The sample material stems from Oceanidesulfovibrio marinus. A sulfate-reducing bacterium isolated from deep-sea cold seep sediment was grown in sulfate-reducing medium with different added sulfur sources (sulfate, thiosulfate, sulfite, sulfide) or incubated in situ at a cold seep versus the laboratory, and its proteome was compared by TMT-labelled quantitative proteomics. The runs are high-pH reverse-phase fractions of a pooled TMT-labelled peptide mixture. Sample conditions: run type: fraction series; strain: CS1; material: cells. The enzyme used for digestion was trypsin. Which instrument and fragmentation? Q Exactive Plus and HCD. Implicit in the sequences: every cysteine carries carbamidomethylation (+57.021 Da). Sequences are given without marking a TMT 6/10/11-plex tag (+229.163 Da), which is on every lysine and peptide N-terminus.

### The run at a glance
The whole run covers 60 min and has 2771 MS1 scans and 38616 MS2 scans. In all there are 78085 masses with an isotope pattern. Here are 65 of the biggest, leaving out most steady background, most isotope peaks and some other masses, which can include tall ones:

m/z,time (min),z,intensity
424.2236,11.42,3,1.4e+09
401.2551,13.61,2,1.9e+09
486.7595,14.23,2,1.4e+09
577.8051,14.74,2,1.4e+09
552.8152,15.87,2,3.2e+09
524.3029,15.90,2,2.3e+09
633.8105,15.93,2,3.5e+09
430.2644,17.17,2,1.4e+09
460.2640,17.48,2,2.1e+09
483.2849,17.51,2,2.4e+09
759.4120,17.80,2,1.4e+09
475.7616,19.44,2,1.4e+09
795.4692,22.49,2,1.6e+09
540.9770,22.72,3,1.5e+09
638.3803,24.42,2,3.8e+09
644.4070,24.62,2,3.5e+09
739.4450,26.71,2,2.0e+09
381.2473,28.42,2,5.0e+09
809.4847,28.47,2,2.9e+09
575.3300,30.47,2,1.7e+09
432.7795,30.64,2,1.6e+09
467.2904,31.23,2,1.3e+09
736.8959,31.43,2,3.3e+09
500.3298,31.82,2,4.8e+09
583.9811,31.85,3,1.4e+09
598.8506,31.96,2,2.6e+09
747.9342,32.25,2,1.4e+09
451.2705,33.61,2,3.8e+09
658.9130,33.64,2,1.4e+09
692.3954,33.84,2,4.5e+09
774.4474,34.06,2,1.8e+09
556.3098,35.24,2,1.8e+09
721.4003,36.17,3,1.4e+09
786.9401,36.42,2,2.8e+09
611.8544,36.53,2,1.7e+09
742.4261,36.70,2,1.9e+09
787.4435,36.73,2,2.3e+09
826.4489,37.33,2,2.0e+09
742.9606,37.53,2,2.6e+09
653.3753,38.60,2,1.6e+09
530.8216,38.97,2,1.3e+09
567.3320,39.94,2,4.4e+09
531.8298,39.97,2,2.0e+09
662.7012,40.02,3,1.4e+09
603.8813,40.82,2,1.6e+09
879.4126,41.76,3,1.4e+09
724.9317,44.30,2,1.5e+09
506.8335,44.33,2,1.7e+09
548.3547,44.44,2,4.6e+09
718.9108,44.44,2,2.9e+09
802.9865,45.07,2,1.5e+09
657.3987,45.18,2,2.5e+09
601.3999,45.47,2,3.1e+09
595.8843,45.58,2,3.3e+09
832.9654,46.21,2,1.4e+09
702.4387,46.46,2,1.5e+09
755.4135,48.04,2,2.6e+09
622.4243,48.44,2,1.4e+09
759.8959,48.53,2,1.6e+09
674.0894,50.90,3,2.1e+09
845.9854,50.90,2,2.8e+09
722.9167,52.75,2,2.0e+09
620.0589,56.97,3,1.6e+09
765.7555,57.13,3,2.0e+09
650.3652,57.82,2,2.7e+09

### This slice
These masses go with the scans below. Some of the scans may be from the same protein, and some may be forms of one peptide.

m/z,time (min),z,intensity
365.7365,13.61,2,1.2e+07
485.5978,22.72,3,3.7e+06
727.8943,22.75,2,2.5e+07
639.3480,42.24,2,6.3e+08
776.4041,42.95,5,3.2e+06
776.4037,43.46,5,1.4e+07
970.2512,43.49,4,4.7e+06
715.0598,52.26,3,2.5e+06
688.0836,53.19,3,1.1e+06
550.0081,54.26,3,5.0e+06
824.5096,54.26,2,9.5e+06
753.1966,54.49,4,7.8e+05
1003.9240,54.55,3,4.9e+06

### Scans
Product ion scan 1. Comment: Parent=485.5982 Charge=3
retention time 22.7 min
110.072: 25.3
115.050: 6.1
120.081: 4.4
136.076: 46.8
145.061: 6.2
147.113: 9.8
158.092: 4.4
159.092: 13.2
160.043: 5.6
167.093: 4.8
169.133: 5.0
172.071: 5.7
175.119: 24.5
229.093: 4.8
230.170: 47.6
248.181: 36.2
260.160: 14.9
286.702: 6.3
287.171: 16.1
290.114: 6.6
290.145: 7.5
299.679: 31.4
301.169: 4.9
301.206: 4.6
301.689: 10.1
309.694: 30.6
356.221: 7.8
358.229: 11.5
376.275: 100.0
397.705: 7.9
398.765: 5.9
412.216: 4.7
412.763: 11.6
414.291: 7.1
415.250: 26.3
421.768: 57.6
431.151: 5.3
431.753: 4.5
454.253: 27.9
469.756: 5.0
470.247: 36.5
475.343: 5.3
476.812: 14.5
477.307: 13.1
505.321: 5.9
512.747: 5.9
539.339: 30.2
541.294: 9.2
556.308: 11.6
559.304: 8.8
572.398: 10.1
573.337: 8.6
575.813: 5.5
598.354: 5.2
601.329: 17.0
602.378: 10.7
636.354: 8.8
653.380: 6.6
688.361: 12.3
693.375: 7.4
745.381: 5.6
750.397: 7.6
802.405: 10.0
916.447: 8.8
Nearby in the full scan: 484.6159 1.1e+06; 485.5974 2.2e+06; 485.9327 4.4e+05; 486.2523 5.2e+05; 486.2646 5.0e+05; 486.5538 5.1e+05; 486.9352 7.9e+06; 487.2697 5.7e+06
Fragment annotation: y1 376.275 | tag ion 230.170 | Y immonium 136.076 | y2 539.339 | b2 415.250 | b3 601.329 | W immonium 159.092 | b4 688.361 | b1 358.229 | b6 802.405 | b7 916.447 | y3-NH3 636.354 | a3 573.337 | y5-NH3 750.397 | y4-NH3 693.375 | y3 653.380 | b5 745.381 | internal GGN 229.093
Sequence: QGWSGGNYK, 99%
Protein: Class II fructose-bisphosphate aldolase (E8L03_19360, A0ABX6NJV8)

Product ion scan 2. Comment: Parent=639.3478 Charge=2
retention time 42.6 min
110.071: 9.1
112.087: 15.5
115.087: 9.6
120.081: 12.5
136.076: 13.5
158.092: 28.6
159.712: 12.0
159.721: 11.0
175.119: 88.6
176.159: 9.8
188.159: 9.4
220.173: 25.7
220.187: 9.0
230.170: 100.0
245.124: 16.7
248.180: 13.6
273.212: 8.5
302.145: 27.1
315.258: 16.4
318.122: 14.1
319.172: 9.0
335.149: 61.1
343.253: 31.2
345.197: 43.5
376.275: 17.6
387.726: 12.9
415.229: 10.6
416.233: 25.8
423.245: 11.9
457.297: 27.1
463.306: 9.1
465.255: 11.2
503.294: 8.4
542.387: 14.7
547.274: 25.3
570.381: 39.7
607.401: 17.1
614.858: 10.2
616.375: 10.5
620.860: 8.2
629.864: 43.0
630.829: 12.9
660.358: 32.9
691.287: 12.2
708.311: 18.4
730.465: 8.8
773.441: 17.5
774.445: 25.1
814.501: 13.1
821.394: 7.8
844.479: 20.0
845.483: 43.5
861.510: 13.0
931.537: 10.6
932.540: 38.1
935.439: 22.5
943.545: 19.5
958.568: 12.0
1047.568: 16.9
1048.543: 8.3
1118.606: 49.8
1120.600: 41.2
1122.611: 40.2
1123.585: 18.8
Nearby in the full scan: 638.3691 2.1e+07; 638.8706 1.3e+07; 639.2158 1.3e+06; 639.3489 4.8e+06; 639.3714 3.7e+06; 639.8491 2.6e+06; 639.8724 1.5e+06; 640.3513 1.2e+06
Fragment annotation: tag ion 230.170 | y1 175.119 | y2 335.149 | b3 570.381 | b1 343.253 | y1-NH3 158.092 | b2 457.297 | y7 935.439 | b6 943.545 | y5 708.311 | a1 315.258 | R-NH3 immonium 112.087 | a3 542.387 | y2-NH3 318.122 | b5 814.501 | precursor-NH3 2+ 630.829 | F immonium 120.081 | y5-NH3 691.287 | y6 821.394
Sequence: LNLPFECR, 99%
Protein: Class II fructose-bisphosphate aldolase (E8L03_19360, A0ABX6NJV8)
Probable second peptide in the scan: DAMILALGSR (2+), giving y3 319.172 | b2 416.233 | y5 503.294 | b3 547.274 | y6 616.375 | b4 660.358 | b5 773.441 | b6 844.479 | y9 931.537

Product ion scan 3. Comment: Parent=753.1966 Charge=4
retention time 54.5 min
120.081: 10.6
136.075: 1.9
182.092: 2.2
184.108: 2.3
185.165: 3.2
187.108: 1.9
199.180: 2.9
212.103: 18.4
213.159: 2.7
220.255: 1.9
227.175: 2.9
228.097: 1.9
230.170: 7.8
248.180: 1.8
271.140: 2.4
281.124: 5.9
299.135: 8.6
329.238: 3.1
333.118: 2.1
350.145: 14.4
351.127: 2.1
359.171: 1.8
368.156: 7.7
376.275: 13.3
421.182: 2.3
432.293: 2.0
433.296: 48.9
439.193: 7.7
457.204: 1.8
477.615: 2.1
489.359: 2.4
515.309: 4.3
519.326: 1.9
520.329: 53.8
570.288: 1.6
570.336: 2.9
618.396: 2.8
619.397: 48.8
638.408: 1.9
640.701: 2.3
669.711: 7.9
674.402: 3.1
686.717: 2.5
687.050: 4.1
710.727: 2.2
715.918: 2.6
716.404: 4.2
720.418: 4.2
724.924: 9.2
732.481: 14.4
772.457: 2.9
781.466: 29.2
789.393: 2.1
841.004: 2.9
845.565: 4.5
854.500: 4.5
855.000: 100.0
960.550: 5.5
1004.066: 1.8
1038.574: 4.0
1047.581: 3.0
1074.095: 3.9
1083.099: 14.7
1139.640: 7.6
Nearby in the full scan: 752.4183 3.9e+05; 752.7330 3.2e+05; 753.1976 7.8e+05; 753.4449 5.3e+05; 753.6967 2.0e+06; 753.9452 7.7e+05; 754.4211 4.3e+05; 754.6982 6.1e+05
Fragment annotation: b14 2+ 855.000 | y3 520.329 | y2 433.296 | y4 619.397 | b13 2+ 781.466 | internal PN 212.103 | b19 2+ 1083.099 | y5 732.481 | y1 376.275 | F immonium 120.081 | b12 2+ 724.924 | internal PNS 299.135 | tag ion 230.170 | b20 2+ 1139.640 | internal PNS-H2O 281.124 | b16 2+ 960.550 | y6 845.565 | b18-H2O 2+ 1038.574 | b19-H2O 2+ 1074.095 | internal IV-CO 185.165 | b11 2+ 674.402 | b18 2+ 1047.581 | internal LI-CO 199.180 | internal LI 227.175 | b13-H2O 2+ 772.457 | internal IV 213.159 | b12-H2O 2+ 715.918 | internal PN-CO 184.108 | b4-H2O 638.408 | internal VS 187.108 | internal FPN 359.171 | b17 2+ 1004.066 | internal PNSSA 457.204 | internal PNSSAL 570.288
Sequence: ALEIGRPPNVATLFPNSSALIVSGK, 99%
Protein: Class II fructose-bisphosphate aldolase (E8L03_19360, A0ABX6NJV8)

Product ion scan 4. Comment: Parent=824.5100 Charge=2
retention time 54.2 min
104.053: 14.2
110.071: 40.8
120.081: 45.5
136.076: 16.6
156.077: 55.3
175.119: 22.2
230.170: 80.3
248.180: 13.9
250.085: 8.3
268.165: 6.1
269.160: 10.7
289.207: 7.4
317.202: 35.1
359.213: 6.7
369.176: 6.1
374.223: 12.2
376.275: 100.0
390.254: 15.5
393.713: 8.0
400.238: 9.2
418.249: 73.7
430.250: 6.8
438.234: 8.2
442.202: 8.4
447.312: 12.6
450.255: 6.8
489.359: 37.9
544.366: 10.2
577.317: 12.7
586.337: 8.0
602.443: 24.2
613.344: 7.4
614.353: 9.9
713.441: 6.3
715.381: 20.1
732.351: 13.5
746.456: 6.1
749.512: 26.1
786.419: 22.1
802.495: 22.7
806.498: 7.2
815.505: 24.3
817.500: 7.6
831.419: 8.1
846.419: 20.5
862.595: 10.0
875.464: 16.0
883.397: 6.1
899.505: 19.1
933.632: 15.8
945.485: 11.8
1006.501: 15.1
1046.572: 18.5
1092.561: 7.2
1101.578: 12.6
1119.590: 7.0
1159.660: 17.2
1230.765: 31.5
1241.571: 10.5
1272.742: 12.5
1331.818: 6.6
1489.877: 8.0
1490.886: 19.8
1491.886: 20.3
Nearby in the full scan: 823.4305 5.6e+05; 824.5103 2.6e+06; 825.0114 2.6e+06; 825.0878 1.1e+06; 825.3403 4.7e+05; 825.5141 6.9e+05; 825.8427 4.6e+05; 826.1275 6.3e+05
Fragment annotation: y1 376.275 | tag ion 230.170 | b2 418.249 | F immonium 120.081 | y2 489.359 | b1 317.202 | y9 1230.765 | y4 749.512 | precursor-H2O 2+ 815.505 | y3 602.443 | b6 786.419 | b5 715.381 | b7 899.505 | b8 1046.572 | b9 1159.660 | y6 933.632 | a2 390.254 | b10 1272.742 | y5 862.595 | b2-H2O 400.238 | b4 586.337 | a1 289.207 | y10 1331.818 | internal PAEA 369.176
Sequence: STPAEALFLIK, 99%
Protein: Class II fructose-bisphosphate aldolase (E8L03_19360, A0ABX6NJV8)

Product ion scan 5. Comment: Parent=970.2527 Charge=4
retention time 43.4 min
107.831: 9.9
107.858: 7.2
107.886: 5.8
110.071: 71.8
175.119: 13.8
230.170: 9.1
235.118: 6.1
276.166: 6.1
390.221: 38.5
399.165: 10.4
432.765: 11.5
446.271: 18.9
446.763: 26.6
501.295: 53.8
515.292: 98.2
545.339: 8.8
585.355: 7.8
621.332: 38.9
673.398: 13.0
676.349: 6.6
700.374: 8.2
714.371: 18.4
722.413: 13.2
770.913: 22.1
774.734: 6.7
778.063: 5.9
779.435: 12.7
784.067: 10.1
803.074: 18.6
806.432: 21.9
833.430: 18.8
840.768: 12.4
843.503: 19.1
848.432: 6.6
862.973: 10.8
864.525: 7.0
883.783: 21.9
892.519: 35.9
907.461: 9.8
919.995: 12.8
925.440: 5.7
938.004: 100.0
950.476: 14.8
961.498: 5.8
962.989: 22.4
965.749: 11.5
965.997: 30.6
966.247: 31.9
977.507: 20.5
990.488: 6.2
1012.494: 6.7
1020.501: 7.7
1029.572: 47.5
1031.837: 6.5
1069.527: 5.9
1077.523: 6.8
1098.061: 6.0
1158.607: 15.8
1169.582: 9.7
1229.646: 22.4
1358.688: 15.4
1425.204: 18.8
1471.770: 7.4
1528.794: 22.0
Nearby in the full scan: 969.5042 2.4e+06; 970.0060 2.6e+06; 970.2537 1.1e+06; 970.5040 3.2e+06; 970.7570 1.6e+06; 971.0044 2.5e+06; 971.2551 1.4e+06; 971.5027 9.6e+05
Fragment annotation: b8 2+ 515.292 | H immonium 110.071 | b8 1029.572 | b10 2+ 621.332 | b6 2+ 390.221 | b7 892.519 | precursor-NH3 4+ isotope 966.247 | precursor-NH3 4+ 965.997 | b7 2+ 446.763 | y19 2+ 962.989 | y12 1229.646 | b12 2+ 770.913 | y15 1528.794 | b13 2+ 806.432 | b23 3+ 883.783 | b16 2+ 977.507 | y8 843.503 | y4 446.271 | y16 2+ 833.430 | b25 2+ 1425.204 | b21 3+ 803.074 | b11 2+ 714.371 | y11 1158.607 | y13 1358.688 | b25 3+ 950.476 | y1 175.119 | b5 722.413 | y6 673.398 | b15 2+ 919.995 | b6 779.435 | b22 3+ 840.768 | precursor-H2O 4+ 965.749 | b14 2+ 862.973 | internal PDW 399.165 | b20 3+ 784.067 | b24 3+ 907.461 | y23 2+ 1169.582 | tag ion 230.170 | y5 545.339 | b4 585.355 | y20 2+ 1020.501 | y14 1471.770 | a7 864.525 | y21 2+ 1077.523 | b27 3+ 1012.494 | y2 276.166 | internal HP 235.118 | b19-H2O 2+ 1098.061
Sequence: GLNAHGIHPDWIALNN[Deamidated]GTTHGLEAEGEGIQVGLTR, 99%
Protein: Class II fructose-bisphosphate aldolase (E8L03_19360, A0ABX6NJV8)

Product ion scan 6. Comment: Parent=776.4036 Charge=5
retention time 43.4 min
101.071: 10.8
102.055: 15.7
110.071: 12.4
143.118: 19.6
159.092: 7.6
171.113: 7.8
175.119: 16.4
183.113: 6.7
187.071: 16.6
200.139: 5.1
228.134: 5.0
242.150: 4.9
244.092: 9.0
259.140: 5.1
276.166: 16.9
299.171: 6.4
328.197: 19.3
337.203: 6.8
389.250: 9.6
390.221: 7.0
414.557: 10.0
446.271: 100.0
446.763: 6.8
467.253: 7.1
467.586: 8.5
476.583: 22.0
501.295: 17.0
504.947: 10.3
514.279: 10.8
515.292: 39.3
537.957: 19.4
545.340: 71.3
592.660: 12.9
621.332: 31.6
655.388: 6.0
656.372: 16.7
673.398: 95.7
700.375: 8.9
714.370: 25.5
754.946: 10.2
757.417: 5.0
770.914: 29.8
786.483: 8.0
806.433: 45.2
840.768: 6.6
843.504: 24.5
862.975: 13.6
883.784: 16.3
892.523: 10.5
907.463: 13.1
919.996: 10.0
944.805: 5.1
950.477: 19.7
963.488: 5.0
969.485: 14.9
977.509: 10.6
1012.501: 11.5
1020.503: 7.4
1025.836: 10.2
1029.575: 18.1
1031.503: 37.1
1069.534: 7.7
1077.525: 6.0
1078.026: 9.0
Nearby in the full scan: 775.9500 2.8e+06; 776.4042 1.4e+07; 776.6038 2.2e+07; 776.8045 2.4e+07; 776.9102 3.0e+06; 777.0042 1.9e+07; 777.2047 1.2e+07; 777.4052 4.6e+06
Same neutral mass as scan 5, in a different charge state and at about the same time. Shared peaks include that scan's y1, y2, y4, y5, y6, y8, y20 2+ and y21 2+.
Fragment annotation: y4 446.271 | y6 673.398 | y5 545.340 | b13 2+ 806.433 | b8 2+ 515.292 | b28 3+ 1031.503 | b10 2+ 621.332 | b12 2+ 770.914 | b11 2+ 714.370 | y8 843.504 | b11 3+ 476.583 | b25 3+ 950.477 | internal GI-CO 143.118 | b13 3+ 537.957 | y6-H2O 2+ 328.197 | b8 1029.575 | y2 276.166 | y6-NH3 656.372 | internal EG 187.071 | y1 175.119 | b23 3+ 883.784 | E immonium 102.055 | b26 3+ 969.485 | b14 2+ 862.975 | b24 3+ 907.463 | H immonium 110.071 | b27 3+ 1012.501 | b12 3+ 514.279 | Q immonium 101.071 | b16 2+ 977.509 | b7 892.523 | b15 2+ 919.996 | b10 3+ 414.557 | y3 389.250 | y21 2+ isotope 1078.026 | internal GEG 244.092 | y7 786.483 | internal GI 171.113 | W immonium 159.092 | y20 2+ 1020.503 | b6 2+ 390.221 | b7 2+ 446.763 | y6 2+ 337.203 | b22 3+ 840.768 | internal LNA 299.171 | y21 2+ 1077.525 | y6-H2O 655.388 | y2-NH3 259.140 | internal LN-CO 200.139 | internal LN 228.134 | internal IQ 242.150
Sequence: GLNAHGIHPDWIALNN[Deamidated]GTTHGLEAEGEGIQVGLTR, 65%
Protein: Class II fructose-bisphosphate aldolase (E8L03_19360, A0ABX6NJV8), if the peptide is right

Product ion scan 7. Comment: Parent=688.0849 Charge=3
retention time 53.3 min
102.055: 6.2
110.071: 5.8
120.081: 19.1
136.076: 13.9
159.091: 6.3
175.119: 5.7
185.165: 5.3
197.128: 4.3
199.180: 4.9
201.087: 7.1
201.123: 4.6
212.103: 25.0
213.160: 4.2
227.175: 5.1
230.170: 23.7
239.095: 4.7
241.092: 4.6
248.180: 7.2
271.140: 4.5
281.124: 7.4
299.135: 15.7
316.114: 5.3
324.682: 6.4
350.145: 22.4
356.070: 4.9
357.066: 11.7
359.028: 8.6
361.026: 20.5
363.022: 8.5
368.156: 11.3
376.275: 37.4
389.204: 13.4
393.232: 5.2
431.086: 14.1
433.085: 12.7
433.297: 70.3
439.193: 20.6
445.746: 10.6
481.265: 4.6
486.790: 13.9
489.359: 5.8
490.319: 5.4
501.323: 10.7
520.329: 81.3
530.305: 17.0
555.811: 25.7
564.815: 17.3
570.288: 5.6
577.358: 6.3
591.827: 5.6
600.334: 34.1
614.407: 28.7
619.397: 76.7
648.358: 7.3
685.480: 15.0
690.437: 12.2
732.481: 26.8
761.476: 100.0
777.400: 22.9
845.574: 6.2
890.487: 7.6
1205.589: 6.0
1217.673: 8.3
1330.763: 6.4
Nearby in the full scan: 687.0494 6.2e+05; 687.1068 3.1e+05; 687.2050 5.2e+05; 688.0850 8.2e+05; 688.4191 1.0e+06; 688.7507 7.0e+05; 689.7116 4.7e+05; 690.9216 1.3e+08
Relative to scan 3, this peptide measures about 947.52 Da lighter. Recurring here: scan 3's y1, y2, y3, y4 and y5.
Fragment annotation: b5 761.476 | y3 520.329 | y4 619.397 | y2 433.297 | y1 376.275 | b4 614.407 | y5 732.481 | internal PN 212.103 | tag ion 230.170 | F immonium 120.081 | internal PNS 299.135 | b3 501.323 | b10 1217.673 | internal PNS-H2O 281.124 | b11 1330.763 | internal PNSSAL 570.288 | internal IV-CO 185.165 | internal LI 227.175 | internal LI-CO 199.180 | internal IV 213.160
Sequence: VATLFPNSSALIVSGK, 99%
Protein: Class II fructose-bisphosphate aldolase (E8L03_19360, A0ABX6NJV8)

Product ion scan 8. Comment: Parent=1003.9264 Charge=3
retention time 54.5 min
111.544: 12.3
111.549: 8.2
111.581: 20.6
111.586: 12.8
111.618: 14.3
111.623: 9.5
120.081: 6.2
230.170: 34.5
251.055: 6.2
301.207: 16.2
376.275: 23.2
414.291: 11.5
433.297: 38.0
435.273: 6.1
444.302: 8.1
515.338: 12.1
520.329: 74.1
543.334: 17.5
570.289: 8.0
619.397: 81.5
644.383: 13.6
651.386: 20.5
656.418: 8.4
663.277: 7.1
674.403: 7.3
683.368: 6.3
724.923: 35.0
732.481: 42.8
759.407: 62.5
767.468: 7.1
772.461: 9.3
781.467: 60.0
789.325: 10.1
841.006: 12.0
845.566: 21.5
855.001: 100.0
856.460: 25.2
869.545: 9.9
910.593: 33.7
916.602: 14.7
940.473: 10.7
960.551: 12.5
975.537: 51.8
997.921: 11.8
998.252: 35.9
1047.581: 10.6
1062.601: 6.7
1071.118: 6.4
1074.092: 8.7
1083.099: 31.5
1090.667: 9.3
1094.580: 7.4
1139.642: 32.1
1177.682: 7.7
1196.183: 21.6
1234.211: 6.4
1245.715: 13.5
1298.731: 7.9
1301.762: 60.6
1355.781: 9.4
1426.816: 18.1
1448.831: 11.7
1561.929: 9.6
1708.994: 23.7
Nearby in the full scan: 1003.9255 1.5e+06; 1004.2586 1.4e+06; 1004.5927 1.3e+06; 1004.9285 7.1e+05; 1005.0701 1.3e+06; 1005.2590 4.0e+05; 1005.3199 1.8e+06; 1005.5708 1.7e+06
Same neutral mass as scan 3, at another charge and at about the same time. The peaks in common include scan 3's b19 2+, b20 2+, y1, y2, y3, y4, y5 and y6.
Fragment annotation: b14 2+ 855.001 | y4 619.397 | y3 520.329 | y11 1301.762 | b13 2+ 781.467 | y5 732.481 | y2 433.297 | precursor-NH3 3+ 998.252 | b12 2+ 724.923 | tag ion 230.170 | b20 2+ 1139.642 | b19 2+ 1083.099 | b14 1708.994 | y1 376.275 | b21 2+ 1196.183 | y6 845.566 | y11 2+ 651.386 | b3 543.334 | b1 301.207 | y7 916.602 | b22 2+ 1245.715 | b16 2+ 960.551 | a3 515.338 | precursor-H2O 3+ 997.921 | b12 1448.831 | b2 414.291 | b18 2+ 1047.581 | b6 869.545 | b13 1561.929 | b13-H2O 2+ 772.461 | y9 1090.667 | b19-H2O 2+ 1074.092 | b4 656.418 | internal PNSSAL 570.289 | y23 2+ 1298.731 | b9 1177.682 | b11 2+ 674.403 | y19-NH3 2+ 1062.601 | y22 2+ 1234.211 | y19 2+ 1071.118 | F immonium 120.081 | b6 2+ 435.273
Sequence: ALEIGRPPNVATLFPNSSALIVSGK, 99%
Protein: Class II fructose-bisphosphate aldolase (E8L03_19360, A0ABX6NJV8)

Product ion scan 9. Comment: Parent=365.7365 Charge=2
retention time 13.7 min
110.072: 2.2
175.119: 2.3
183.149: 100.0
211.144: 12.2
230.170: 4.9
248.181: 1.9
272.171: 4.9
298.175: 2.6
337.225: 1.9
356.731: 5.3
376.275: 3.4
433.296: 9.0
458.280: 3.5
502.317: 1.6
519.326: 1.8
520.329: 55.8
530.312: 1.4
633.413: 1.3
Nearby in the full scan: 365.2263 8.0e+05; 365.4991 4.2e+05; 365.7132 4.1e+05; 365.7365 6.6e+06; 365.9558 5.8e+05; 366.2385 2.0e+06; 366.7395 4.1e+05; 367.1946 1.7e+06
Fragment annotation: no assignments
Sequence: not identified

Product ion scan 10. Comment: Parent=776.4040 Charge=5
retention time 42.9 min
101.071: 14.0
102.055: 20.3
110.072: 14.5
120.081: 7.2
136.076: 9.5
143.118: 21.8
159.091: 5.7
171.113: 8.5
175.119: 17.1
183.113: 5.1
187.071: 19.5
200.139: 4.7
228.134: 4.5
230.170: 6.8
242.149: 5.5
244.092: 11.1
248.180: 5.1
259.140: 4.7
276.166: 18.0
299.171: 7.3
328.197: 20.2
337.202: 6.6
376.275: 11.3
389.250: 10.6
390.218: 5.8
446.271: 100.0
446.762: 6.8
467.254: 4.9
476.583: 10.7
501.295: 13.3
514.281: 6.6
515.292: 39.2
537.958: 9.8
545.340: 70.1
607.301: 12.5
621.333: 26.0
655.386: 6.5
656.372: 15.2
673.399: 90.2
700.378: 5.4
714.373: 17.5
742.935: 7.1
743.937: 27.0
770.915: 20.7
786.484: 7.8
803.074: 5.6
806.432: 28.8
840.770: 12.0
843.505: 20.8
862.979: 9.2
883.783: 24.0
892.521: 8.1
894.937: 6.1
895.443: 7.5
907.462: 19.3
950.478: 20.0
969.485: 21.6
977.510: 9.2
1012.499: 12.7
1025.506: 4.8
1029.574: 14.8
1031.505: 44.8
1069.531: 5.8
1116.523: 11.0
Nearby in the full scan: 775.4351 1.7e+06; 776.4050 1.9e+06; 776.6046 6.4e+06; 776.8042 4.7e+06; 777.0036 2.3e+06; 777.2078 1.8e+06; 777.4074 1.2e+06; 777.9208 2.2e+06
The same neutral mass as scan 5, at another charge and at about the same time. The peaks in common include that scan's b25 3+, b27 3+, y1, y2, y4, y5, y6 and y8.
Fragment annotation: y4 446.271 | y6 673.399 | y5 545.340 | b28 3+ 1031.505 | b8 2+ 515.292 | b13 2+ 806.432 | b10 2+ 621.333 | b23 3+ 883.783 | internal GI-CO 143.118 | b26 3+ 969.485 | y8 843.505 | b12 2+ 770.915 | E immonium 102.055 | y6-H2O 2+ 328.197 | b25 3+ 950.478 | internal EG 187.071 | b24 3+ 907.462 | y2 276.166 | b11 2+ 714.373 | y1 175.119 | y6-NH3 656.372 | b8 1029.574 | H immonium 110.072 | Q immonium 101.071 | b27 3+ 1012.499 | b22 3+ 840.770 | internal GEG 244.092 | b11 3+ 476.583 | y3 389.250 | b13 3+ 537.958 | b14 2+ 862.979 | b16 2+ 977.510 | internal GI 171.113 | b7 892.521 | y7 786.484 | internal LNA 299.171 | tag ion 230.170 | b7 2+ 446.762 | b12 3+ 514.281 | y6 2+ 337.202 | y6-H2O 655.386 | b6 2+ 390.218 | W immonium 159.091 | b21 3+ 803.074 | internal IQ 242.149 | internal LN-CO 200.139 | y2-NH3 259.140 | internal LN 228.134
Sequence: GLNAHGIHPDWIALNN[Deamidated]GTTHGLEAEGEGIQVGLTR, 70%; GLNAHGIHPDWIALN[Deamidated]NGTTHGLEAEGEGIQVGLTR, 10%
Protein: Class II fructose-bisphosphate aldolase (E8L03_19360, A0ABX6NJV8)

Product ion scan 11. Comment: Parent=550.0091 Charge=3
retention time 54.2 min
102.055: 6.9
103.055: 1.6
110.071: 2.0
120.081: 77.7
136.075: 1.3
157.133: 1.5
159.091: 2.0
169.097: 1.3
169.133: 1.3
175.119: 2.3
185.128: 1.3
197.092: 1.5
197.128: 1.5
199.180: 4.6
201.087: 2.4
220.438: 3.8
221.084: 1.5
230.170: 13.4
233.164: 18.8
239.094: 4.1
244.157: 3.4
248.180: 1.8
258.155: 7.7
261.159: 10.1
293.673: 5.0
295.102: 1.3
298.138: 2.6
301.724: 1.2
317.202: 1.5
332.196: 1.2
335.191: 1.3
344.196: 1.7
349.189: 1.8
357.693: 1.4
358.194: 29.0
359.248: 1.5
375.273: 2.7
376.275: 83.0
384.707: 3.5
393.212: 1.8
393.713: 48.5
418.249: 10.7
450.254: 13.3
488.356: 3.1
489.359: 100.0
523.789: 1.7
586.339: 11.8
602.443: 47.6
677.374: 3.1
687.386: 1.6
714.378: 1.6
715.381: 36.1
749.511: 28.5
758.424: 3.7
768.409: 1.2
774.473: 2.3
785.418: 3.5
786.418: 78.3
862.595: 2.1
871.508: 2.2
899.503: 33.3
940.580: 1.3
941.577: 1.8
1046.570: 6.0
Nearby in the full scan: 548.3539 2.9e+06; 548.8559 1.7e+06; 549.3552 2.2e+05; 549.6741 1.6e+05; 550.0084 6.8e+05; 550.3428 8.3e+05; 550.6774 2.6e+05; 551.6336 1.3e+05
Same neutral mass as scan 4, in a different charge state and at about the same time. The peaks in common include that scan's b6, b7, b8, y1, y2, y3, y4 and y5.
Fragment annotation: y2 489.359 | y1 376.275 | b6 786.418 | F immonium 120.081 | y3 602.443 | b5 715.381 | b7 899.503 | y4 749.511 | internal LF-CO 233.164 | tag ion 230.170 | b4 586.339 | b2 418.249 | internal LF 261.159 | E immonium 102.055 | b8 1046.570 | a6 758.424 | internal PAE 298.138 | internal AE 201.087 | a7 871.508 | y5 862.595 | a5 687.386 | y1-NH3 359.248 | b1 317.202 | internal AL-CO 157.133 | internal PA 169.097 | internal AL 185.128 | internal ALF 332.196 | b6-H2O 768.409 | y3 2+ 301.724
Sequence: STPAEALFLIK, 99%
Protein: Class II fructose-bisphosphate aldolase (E8L03_19360, A0ABX6NJV8)

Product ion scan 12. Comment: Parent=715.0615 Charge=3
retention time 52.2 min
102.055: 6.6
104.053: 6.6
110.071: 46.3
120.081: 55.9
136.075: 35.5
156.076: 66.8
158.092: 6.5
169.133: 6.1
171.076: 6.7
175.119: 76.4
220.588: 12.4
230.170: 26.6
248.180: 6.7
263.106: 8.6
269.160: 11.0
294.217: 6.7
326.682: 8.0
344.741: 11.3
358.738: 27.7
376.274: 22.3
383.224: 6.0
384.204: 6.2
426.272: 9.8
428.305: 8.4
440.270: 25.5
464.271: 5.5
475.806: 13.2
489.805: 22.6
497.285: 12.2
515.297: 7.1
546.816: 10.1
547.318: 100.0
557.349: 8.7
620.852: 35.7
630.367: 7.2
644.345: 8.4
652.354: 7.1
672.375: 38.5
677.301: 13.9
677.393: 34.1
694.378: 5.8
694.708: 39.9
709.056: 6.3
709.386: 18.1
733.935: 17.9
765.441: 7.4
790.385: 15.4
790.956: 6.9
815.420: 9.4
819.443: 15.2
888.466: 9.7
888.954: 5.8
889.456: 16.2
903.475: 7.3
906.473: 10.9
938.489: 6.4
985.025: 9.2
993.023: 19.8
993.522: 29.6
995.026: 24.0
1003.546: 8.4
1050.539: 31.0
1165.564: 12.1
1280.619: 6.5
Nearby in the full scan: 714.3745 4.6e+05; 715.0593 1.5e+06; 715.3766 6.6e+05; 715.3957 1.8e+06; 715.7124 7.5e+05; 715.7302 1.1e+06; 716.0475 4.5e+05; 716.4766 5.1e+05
Fragment annotation: b5 2+ 547.318 | y1 175.119 | F immonium 120.081 | b6 2+ 620.852 | Y immonium 136.075 | b7 2+ 677.393 | y8 1050.539 | b2 2+ 358.738 | tag ion 230.170 | b3 2+ 440.270 | b4 2+ 489.805 | precursor-NH3 3+ 709.386 | b8 2+ 733.935 | y6 790.385 | y5 677.301 | y9 1165.564 | b12 2+ 985.025 | y7 903.475 | b9 2+ 790.956 | b1 2+ 294.217 | E immonium 102.055 | y1-NH3 158.092 | precursor-H2O 3+ 709.056
Sequence: KEYVDFLLNCIDR, 99%
Protein: Phosphomannomutase (E8L03_12980, A0ABX6NGN1)

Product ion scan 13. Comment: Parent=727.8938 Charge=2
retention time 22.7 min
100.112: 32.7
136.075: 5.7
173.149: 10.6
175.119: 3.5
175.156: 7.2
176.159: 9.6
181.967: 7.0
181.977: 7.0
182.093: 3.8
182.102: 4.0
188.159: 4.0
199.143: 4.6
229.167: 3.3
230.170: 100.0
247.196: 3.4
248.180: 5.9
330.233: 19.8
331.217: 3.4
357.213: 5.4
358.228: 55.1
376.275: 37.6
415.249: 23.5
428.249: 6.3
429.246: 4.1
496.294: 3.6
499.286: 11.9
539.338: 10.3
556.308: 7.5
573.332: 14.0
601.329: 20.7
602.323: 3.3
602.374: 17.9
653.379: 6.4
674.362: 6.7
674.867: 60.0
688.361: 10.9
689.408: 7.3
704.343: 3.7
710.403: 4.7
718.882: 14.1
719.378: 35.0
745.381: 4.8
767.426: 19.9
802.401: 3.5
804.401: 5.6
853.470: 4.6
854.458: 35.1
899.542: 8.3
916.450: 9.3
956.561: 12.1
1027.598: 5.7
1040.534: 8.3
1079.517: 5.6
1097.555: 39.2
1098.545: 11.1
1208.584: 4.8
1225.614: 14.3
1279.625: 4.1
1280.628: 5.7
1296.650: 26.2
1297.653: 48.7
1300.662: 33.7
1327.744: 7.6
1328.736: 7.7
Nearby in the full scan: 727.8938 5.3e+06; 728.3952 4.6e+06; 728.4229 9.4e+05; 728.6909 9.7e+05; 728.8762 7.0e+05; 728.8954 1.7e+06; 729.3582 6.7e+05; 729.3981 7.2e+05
The same neutral mass as scan 1, in a different charge state and at about the same time. The peaks in common include that scan's b3, b4, b5, b6, b7, y1, y2 and y3.
Fragment annotation: tag ion 230.170 | b1 358.228 | y8 1097.555 | y1 376.275 | y6 854.458 | precursor-NH3 2+ 719.378 | b2 415.249 | b3 601.329 | y5 767.426 | a1 330.233 | precursor-H2O 2+ 718.882 | a3 573.332 | b4 688.361 | y2 539.338 | b7 916.450 | y7 1040.534 | y3 653.379 | Y immonium 136.075 | b8 1079.517 | b5 745.381 | y4 710.403 | b6 802.401
Sequence: QGWSGGNYK, 99%
Protein: Class II fructose-bisphosphate aldolase (E8L03_19360, A0ABX6NJV8)

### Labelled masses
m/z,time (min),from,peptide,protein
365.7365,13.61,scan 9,unassigned,-
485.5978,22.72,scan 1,QGWSGGNYK,Class II fructose-bisphosphate aldolase (A0ABX6NJV8)
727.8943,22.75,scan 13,QGWSGGNYK,Class II fructose-bisphosphate aldolase (A0ABX6NJV8)
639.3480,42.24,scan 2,LNLPFECR,Class II fructose-bisphosphate aldolase (A0ABX6NJV8)
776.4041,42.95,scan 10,GLNAHGIHPDWIALNN[Deamidated]GTTHGLEAEGEGIQVGLTR (site uncertain),Class II fructose-bisphosphate aldolase (A0ABX6NJV8)
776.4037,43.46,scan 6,GLNAHGIHPDWIALNN[Deamidated]GTTHGLEAEGEGIQVGLTR (uncertain),"Class II fructose-bisphosphate aldolase (A0ABX6NJV8), if the peptide is right"
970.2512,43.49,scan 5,GLNAHGIHPDWIALNN[Deamidated]GTTHGLEAEGEGIQVGLTR,Class II fructose-bisphosphate aldolase (A0ABX6NJV8)
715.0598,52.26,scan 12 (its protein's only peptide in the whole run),KEYVDFLLNCIDR,Phosphomannomutase (A0ABX6NGN1) (rests on one peptide)
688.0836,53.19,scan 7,VATLFPNSSALIVSGK,Class II fructose-bisphosphate aldolase (A0ABX6NJV8)
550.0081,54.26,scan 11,STPAEALFLIK,Class II fructose-bisphosphate aldolase (A0ABX6NJV8)
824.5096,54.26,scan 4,STPAEALFLIK,Class II fructose-bisphosphate aldolase (A0ABX6NJV8)
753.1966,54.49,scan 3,ALEIGRPPNVATLFPNSSALIVSGK,Class II fructose-bisphosphate aldolase (A0ABX6NJV8)
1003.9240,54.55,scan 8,ALEIGRPPNVATLFPNSSALIVSGK,Class II fructose-bisphosphate aldolase (A0ABX6NJV8)

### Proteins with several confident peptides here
- Scans 1, 2, 3, 4, 5, 7, 8, 10, 11 and 13: 6 peptides of Class II fructose-bisphosphate aldolase (E8L03_19360, A0ABX6NJV8). These scans cover residues 15-39, 193-238, 328-336 and 338-345 of its 431 residues. Scan 6 may belong here too.